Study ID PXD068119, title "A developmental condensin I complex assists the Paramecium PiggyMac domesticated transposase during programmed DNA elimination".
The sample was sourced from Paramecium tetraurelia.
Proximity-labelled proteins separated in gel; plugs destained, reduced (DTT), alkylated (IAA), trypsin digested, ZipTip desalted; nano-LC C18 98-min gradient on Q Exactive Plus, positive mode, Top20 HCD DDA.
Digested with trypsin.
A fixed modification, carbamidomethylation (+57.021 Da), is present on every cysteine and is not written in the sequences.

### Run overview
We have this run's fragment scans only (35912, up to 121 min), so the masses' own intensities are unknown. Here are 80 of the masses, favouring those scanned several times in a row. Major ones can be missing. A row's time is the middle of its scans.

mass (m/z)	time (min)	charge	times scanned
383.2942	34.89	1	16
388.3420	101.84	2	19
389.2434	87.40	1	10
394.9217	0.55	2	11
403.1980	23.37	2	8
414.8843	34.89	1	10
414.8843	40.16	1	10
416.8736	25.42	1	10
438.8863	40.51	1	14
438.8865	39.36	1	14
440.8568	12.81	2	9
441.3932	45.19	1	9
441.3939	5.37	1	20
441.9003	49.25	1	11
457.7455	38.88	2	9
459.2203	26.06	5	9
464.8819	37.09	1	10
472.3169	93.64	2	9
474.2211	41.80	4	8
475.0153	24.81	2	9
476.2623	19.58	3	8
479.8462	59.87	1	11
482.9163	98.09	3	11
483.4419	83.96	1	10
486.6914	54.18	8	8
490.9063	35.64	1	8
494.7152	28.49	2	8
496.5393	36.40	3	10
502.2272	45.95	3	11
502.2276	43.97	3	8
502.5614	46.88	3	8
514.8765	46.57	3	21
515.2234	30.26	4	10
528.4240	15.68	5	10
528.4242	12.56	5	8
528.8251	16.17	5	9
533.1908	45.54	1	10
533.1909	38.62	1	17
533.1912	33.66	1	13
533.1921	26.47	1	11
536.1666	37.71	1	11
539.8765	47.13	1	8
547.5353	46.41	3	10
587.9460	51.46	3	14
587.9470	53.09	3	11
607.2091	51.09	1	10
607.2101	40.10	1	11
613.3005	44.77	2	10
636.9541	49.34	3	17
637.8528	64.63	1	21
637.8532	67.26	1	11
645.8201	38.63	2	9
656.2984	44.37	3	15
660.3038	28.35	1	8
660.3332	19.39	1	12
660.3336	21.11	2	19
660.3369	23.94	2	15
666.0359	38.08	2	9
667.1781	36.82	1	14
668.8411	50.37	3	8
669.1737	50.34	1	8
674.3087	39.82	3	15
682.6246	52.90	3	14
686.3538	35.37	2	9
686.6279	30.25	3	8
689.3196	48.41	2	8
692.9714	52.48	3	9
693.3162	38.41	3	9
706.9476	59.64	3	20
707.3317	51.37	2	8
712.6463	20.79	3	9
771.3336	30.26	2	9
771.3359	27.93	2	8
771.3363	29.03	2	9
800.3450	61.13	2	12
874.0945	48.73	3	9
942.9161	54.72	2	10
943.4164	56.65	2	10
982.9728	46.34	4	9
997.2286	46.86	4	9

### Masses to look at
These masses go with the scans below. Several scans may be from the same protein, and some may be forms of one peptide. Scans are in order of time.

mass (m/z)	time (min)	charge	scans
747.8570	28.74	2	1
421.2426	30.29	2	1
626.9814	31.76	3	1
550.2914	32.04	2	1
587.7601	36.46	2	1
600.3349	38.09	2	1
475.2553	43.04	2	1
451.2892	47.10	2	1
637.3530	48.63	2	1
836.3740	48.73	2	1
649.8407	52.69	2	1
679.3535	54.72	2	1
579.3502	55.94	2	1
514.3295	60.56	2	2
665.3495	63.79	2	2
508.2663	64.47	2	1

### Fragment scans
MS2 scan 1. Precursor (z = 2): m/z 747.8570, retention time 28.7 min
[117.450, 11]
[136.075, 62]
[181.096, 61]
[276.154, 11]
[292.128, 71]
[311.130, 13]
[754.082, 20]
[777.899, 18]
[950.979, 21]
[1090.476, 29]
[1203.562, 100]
ID: YQINNEQEESIK
Match confidence: weak, 60%
Also possible: other - weak, 40%
From: Uncharacterized protein (GSPATT00003183001, A0DYU8), if the peptide is right
Ions assigned: 1203.562: y10; 292.128: b2; 136.075: imm. Y

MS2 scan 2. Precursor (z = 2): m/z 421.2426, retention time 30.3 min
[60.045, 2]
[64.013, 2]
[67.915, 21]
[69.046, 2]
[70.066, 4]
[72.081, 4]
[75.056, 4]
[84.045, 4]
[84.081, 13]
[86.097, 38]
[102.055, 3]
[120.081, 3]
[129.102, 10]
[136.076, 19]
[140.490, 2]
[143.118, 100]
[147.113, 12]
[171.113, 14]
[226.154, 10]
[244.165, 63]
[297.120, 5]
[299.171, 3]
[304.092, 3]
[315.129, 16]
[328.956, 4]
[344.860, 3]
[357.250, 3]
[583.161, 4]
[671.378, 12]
ID: GIENAIPK
Match confidence: strong, 95%
Also possible: none
From: DNA/RNA-binding protein Alba-like domain-containing protein (GSPATT00032375001, A0BUC6)
Ions assigned: 147.113: y1; 244.165: y2; 357.250: y3; 671.378: y6; 171.113: b2; 129.102: y1-H2O; 226.154: y2-H2O; 143.118: a2; 297.120: int ENA-H2O; 299.171: int NAI; 315.129: int ENA; 70.066: imm. P; 84.045: imm. E-H2O; 84.081: imm. K-NH3; 86.097: imm. L/I; 102.055: imm. E

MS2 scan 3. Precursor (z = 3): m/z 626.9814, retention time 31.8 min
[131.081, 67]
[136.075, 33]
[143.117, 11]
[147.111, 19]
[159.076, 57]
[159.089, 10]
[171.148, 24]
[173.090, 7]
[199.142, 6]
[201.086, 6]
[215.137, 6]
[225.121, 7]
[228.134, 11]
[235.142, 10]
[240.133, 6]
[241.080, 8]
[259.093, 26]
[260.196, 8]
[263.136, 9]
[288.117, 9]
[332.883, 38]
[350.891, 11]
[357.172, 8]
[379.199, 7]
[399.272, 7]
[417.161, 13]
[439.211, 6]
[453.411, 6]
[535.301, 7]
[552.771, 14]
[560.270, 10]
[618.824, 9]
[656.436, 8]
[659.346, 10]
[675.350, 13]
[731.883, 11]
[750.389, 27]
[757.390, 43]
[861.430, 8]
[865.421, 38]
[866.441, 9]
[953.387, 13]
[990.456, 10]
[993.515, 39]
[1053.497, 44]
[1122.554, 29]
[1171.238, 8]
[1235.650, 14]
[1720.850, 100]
ID: SAEEINLEKDSQSSTLK
Match confidence: very strong, 99%
Also possible: none
From: Uncharacterized protein (GSPATT00003183001, A0DYU8)
Ions assigned: 147.111: y1; 260.196: y2; 535.301: y5; 750.389: y7; 865.421: y8; 993.515: y9; 1122.554: y10; 1235.650: y11; 675.350: y12++; 731.883: y13++; 1720.850: y15; 159.076: b2; 288.117: b3; 417.161: b4; 552.771: y10-H2O++; 131.081: a2; 173.090: int AE-CO; 201.086: int AE; 215.137: int TL; 228.134: int IN; 241.080: int EE-H2O; 259.093: int EE; 357.172: int EIN

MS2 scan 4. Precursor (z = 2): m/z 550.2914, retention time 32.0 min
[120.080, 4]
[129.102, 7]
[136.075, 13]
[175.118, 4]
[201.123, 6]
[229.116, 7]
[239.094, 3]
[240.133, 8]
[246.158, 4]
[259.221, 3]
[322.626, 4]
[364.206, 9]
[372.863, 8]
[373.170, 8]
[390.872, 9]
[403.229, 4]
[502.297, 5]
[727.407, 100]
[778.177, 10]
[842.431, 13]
ID: GSLDPQVVER
Match confidence: very strong, 99%
Also possible: none
From: Uncharacterized protein (GSPATT00034480001, A0C2I5)
Ions assigned: 175.118: y1; 403.229: y3; 502.297: y4; 727.407: y6; 364.206: y6++; 842.431: y7; 373.170: b4; 240.133: b3-H2O; 201.123: int SL; 229.116: int LD

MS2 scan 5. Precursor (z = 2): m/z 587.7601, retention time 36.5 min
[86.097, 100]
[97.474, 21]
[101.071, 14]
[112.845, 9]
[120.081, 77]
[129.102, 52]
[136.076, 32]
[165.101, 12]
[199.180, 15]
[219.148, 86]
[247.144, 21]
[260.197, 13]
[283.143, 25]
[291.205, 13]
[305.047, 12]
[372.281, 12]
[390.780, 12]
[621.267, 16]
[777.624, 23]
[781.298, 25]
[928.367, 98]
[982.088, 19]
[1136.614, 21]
ID: FVFCQTCGR
Match confidence: strong, 90%
Also possible: none
From: Ribosomal protein/NADH dehydrogenase domain-containing protein (GSPATT00016913001, A0DHK9)
Ions assigned: 621.267: y5; 781.298: y6; 928.367: y7; 247.144: b2; 219.148: a2; 101.071: imm. Q; 120.081: imm. F

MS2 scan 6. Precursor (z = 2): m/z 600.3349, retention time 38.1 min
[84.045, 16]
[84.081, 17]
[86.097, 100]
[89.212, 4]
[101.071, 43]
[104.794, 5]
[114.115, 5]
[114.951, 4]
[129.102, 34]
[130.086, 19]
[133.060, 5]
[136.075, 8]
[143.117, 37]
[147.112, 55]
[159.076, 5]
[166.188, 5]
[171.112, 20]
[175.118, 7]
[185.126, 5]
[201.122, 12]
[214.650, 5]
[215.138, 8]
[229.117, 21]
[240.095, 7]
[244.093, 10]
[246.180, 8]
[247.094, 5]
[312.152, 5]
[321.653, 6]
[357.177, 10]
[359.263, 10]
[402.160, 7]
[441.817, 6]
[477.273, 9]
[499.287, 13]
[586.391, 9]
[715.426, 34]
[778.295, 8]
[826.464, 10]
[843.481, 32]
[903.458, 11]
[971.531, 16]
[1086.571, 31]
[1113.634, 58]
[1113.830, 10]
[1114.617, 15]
ID: LDQQENLLVK
Match confidence: very strong, 99%
Also possible: none
From: RING-type domain-containing protein (GSPATT00018723001, A0DNA1)
Ions assigned: 147.112: y1; 246.180: y2; 359.263: y3; 586.391: y5; 715.426: y6; 843.481: y7; 971.531: y8; 1086.571: y9; 229.117: b2; 357.177: b3; 129.102: y1-H2O; 130.086: y1-NH3; 826.464: y7-NH3; 477.273: y8-H2O++; 201.122: a2; 244.093: int DQ; 84.045: imm. E-H2O; 84.081: imm. K-NH3; 86.097: imm. L/I; 101.071: imm. Q

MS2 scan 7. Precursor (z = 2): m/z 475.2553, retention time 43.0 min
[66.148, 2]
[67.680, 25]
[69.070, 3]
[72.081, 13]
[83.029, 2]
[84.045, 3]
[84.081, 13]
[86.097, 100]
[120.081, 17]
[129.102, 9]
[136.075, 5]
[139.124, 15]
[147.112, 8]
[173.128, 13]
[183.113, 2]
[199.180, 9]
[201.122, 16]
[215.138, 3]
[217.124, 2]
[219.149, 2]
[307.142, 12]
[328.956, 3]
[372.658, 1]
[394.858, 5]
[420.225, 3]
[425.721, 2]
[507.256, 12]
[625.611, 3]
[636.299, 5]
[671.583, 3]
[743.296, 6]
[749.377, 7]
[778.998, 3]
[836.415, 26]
ID: ISLESLCK
Match confidence: very strong, 99%
Also possible: none
From: Uncharacterized protein (GSPATT00003183001, A0DYU8)
Ions assigned: 147.112: y1; 307.142: y2; 420.225: y3; 507.256: y4; 636.299: y5; 749.377: y6; 836.415: y7; 201.122: b2; 129.102: y1-H2O; 183.113: b2-H2O; 173.128: a2; 84.045: imm. E-H2O; 84.081: imm. K-NH3; 86.097: imm. L/I

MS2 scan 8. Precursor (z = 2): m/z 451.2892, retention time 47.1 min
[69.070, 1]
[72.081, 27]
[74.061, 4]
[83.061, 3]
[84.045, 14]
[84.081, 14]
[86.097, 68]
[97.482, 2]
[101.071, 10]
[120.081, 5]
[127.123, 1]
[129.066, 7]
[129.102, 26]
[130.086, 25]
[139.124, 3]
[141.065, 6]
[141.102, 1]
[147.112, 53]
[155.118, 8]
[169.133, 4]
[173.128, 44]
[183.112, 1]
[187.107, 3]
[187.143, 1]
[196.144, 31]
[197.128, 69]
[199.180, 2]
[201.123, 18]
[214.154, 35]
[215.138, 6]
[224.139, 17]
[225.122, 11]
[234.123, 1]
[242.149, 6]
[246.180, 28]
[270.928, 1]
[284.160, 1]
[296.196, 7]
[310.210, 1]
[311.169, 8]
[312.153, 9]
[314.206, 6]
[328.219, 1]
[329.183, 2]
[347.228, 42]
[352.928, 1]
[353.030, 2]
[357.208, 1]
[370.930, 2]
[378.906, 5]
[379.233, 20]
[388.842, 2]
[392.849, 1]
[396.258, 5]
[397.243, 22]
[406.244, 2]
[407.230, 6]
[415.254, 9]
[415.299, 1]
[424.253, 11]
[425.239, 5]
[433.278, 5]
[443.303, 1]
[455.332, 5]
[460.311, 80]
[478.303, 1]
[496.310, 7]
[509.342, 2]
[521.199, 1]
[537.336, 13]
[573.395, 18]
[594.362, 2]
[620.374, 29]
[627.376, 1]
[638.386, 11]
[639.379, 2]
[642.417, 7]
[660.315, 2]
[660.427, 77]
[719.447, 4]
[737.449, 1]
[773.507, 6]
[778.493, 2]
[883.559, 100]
ID: QLSILTVK
Match confidence: very strong, 99%
Also possible: none
From: DNA/RNA-binding protein Alba-like domain-containing protein (GSPATT00032375001, A0BUC6)
Ions assigned: 147.112: y1; 246.180: y2; 347.228: y3; 460.311: y4; 573.395: y5; 660.427: y6; 773.507: y7; 242.149: b2; 329.183: b3; 129.102: y1-H2O; 130.086: y1-NH3; 642.417: y6-H2O; 224.139: b2-H2O; 225.122: b2-NH3; 311.169: b3-H2O; 312.153: b3-NH3; 424.253: b4-H2O; 425.239: b4-NH3; 537.336: b5-H2O; 638.386: b6-H2O; 737.449: b7-H2O; 101.071: a1; 214.154: a2; 173.128: int LS-CO; 183.112: int LS-H2O; 187.143: int LT-CO; 197.128: int LT-H2O; 201.123: int LS; 215.138: int LT; 296.196: int LSI-H2O; 314.206: int LSI; 415.254: int SILT; 72.081: imm. V; 74.061: imm. T; 84.045: imm. Q-NH3; 84.081: imm. K-NH3; 86.097: imm. L/I

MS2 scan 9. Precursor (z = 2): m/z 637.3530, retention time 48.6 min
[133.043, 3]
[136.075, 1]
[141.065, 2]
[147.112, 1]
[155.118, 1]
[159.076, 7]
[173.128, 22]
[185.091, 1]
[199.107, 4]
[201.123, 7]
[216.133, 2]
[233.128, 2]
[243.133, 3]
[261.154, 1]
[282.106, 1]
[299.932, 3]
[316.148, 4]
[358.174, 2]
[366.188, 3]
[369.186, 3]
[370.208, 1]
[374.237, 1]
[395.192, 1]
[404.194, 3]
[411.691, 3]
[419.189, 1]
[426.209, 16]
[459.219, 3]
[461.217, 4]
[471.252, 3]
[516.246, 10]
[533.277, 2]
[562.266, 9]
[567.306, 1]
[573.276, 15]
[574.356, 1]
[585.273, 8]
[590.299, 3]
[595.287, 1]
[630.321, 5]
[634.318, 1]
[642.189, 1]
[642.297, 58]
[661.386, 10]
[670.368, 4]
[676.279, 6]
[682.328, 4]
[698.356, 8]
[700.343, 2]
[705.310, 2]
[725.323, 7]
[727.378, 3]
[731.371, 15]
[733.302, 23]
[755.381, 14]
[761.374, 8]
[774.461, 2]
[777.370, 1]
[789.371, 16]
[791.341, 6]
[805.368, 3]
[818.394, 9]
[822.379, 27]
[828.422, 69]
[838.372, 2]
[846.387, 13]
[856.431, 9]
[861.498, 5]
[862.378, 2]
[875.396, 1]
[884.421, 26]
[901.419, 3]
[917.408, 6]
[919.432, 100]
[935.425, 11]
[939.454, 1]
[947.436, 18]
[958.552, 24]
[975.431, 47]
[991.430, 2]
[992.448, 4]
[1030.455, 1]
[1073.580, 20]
ID: TVDPSISTVLNK
Match confidence: strong, 90%
Also possible: none
From: Uncharacterized protein (GSPATT00034480001, A0C2I5)
Ions assigned: 147.112: y1; 261.154: y2; 374.237: y3; 574.356: y5; 661.386: y6; 774.461: y7; 861.498: y8; 958.552: y9; 1073.580: y10; 201.123: b2; 316.148: b3; 700.343: b7; 395.192: b4-H2O; 682.328: b7-H2O; 173.128: a2

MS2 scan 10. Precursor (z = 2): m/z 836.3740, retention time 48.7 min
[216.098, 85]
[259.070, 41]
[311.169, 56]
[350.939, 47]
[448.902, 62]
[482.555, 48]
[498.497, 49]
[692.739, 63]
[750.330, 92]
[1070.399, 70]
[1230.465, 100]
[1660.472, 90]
ID: NTLLDYSDPEEM[Oxidation]TK
Match confidence: weak, 60%
Also possible: other - weak, 40%
From: Uncharacterized protein (GSPATT00003183001, A0DYU8), if the peptide is right
Ions assigned: 750.330: y6; 1230.465: y10; 216.098: b2; 311.169: b3-H2O

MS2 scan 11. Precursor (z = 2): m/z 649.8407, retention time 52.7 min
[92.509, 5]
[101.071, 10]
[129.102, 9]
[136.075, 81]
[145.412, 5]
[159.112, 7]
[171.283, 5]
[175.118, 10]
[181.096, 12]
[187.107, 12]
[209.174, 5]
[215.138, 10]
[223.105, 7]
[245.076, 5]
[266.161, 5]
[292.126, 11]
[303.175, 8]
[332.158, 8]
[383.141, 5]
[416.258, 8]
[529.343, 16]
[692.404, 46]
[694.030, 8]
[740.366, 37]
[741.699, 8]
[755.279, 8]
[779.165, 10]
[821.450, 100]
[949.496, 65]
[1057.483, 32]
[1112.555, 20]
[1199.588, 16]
ID: VSYQEYLLQR
Match confidence: very strong, 99%
Also possible: none
From: NF-kappa-B-activating protein C-terminal domain-containing protein (GSPATT00014723001, A0D9S5)
Ions assigned: 175.118: y1; 303.175: y2; 416.258: y3; 529.343: y4; 692.404: y5; 821.450: y6; 949.496: y7; 1112.555: y8; 1199.588: y9; 187.107: b2; 332.158: b3-H2O; 159.112: a2; 292.126: int YQ; 101.071: imm. Q; 136.075: imm. Y

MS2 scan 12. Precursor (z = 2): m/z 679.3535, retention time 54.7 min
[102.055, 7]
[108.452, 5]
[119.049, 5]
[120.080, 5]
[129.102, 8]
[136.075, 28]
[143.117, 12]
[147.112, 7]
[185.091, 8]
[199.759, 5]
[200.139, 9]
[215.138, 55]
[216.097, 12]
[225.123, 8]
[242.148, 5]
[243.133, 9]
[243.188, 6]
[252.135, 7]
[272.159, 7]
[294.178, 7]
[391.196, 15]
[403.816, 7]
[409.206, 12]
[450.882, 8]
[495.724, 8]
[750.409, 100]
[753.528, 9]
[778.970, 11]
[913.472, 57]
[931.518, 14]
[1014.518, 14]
ID: ELTTYGASQIFK
Match confidence: very strong, 99%
Also possible: none
From: Uncharacterized protein (GSPATT00006060001, A0C090)
Ions assigned: 147.112: y1; 294.178: y2; 750.409: y7; 913.472: y8; 1014.518: y9; 243.133: b2; 129.102: y1-H2O; 225.123: b2-H2O; 102.055: a1; 215.138: a2; 216.097: int SQ; 242.148: int QI; 120.080: imm. F; 136.075: imm. Y

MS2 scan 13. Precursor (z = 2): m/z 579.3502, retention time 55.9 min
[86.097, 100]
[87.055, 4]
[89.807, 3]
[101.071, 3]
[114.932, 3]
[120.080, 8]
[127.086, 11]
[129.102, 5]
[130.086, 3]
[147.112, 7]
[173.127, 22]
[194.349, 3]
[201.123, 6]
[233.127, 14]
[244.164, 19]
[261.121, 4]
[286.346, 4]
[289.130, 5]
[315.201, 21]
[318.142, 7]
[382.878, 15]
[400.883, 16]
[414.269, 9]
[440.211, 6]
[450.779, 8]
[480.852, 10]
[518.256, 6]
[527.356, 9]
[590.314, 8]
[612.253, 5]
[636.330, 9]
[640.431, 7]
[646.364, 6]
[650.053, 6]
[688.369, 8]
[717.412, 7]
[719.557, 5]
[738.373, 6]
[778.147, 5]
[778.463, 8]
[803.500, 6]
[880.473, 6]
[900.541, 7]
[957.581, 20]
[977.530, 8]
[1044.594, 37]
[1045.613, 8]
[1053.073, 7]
ID: ISGPYLIVAPK
Match confidence: very strong, 99%
Also possible: none
From: Uncharacterized protein (GSPATT00006060001, A0C090)
Ions assigned: 147.112: y1; 244.164: y2; 315.201: y3; 414.269: y4; 527.356: y5; 640.431: y6; 803.500: y7; 900.541: y8; 450.779: y8++; 957.581: y9; 1044.594: y10; 201.123: b2; 518.256: b5; 129.102: y1-H2O; 130.086: y1-NH3; 173.127: a2; 233.127: int PY-CO; 261.121: int PY; 318.142: int GPY; 86.097: imm. L/I

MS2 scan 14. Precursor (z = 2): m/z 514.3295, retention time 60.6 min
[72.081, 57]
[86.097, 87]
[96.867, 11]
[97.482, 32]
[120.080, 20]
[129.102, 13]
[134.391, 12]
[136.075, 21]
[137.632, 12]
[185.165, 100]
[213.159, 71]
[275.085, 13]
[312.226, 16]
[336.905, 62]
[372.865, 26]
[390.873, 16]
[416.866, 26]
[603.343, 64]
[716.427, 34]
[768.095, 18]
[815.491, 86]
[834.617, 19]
ID: VLVISEIVR
Match confidence: strong, 90%
Also possible: none
From: DNA/RNA-binding protein Alba-like domain-containing protein (GSPATT00032375001, A0BUC6)
Ions assigned: 603.343: y5; 716.427: y6; 815.491: y7; 213.159: b2; 312.226: b3; 185.165: a2; 72.081: imm. V; 86.097: imm. L/I

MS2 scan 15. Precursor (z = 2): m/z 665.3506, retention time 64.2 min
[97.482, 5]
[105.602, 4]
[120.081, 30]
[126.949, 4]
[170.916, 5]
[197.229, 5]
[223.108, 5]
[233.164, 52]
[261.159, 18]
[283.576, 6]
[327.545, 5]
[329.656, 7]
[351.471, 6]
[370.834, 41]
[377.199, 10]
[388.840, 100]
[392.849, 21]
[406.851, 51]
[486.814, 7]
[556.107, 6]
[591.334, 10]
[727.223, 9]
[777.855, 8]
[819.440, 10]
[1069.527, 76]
ID: IFSYIDTLTEK
Match confidence: strong, 90%
Also possible: none
From: Uncharacterized protein (GSPATT00003183001, A0DYU8)
Ions assigned: 377.199: y3; 591.334: y5; 819.440: y7; 1069.527: y9; 261.159: b2; 233.164: a2; 120.081: imm. F

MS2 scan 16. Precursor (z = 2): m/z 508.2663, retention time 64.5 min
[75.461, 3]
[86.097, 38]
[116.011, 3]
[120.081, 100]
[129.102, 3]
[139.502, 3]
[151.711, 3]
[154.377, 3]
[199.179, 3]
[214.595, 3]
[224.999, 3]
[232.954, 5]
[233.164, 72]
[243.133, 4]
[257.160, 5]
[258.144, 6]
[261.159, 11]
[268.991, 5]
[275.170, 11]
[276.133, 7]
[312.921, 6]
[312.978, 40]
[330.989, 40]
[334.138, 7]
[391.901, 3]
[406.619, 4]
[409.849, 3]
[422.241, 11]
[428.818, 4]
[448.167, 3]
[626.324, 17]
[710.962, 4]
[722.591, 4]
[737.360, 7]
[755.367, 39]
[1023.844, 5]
ID: FLEGFFQK
Match confidence: strong, 95%
Also possible: none
From: Uncharacterized protein (GSPATT00003183001, A0DYU8)
Ions assigned: 275.170: y2; 422.241: y3; 626.324: y5; 755.367: y6; 261.159: b2; 129.102: y1-H2O; 257.160: y2-H2O; 258.144: y2-NH3; 737.360: y6-H2O; 233.164: a2; 243.133: int LE; 276.133: int FQ; 334.138: int EGF; 86.097: imm. L/I; 120.081: imm. F

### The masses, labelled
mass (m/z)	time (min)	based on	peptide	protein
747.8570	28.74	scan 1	YQINNEQEESIK (uncertain)	Uncharacterized protein (A0DYU8), if the peptide is right
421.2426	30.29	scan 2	GIENAIPK	DNA/RNA-binding protein Alba-like domain-containing protein (A0BUC6)
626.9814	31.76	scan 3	SAEEINLEKDSQSSTLK	Uncharacterized protein (A0DYU8)
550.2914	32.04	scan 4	GSLDPQVVER	Uncharacterized protein (A0C2I5)
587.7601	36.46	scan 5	FVFCQTCGR	Ribosomal protein/NADH dehydrogenase domain-containing protein (A0DHK9)
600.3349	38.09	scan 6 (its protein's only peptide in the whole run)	LDQQENLLVK	RING-type domain-containing protein (A0DNA1) (rests on one peptide)
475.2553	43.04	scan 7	ISLESLCK	Uncharacterized protein (A0DYU8)
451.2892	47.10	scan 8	QLSILTVK	DNA/RNA-binding protein Alba-like domain-containing protein (A0BUC6)
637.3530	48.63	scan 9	TVDPSISTVLNK	Uncharacterized protein (A0C2I5)
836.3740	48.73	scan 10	NTLLDYSDPEEM[Oxidation]TK (uncertain)	Uncharacterized protein (A0DYU8), if the peptide is right
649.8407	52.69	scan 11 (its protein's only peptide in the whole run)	VSYQEYLLQR	NF-kappa-B-activating protein C-terminal domain-containing protein (A0D9S5) (rests on one peptide)
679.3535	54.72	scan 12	ELTTYGASQIFK	Uncharacterized protein (A0C090)
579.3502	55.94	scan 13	ISGPYLIVAPK	Uncharacterized protein (A0C090)
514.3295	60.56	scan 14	VLVISEIVR	DNA/RNA-binding protein Alba-like domain-containing protein (A0BUC6)
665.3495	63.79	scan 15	IFSYIDTLTEK	Uncharacterized protein (A0DYU8)
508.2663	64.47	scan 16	FLEGFFQK	Uncharacterized protein (A0DYU8)

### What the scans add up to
- Scans 2, 8 and 14: 3 peptides of DNA/RNA-binding protein Alba-like domain-containing protein (GSPATT00032375001, A0BUC6). These scans cover residues 58-74 and 110-117 of its 290 residues.
- Scans 3, 7, 15 and 16: 4 peptides of Uncharacterized protein (GSPATT00003183001, A0DYU8). These scans cover residues 120-127, 200-216, 316-323 and 392-402 of its 1346 residues. Scans 1 and 10 may belong here too.
- Scans 4 and 9: 2 peptides of Uncharacterized protein (GSPATT00034480001, A0C2I5). These scans cover residues 90-101 and 181-190 of its 220 residues.
- Scans 12 and 13: 2 peptides of Uncharacterized protein (GSPATT00006060001, A0C090). These scans cover residues 180-190 and 617-628 of its 654 residues.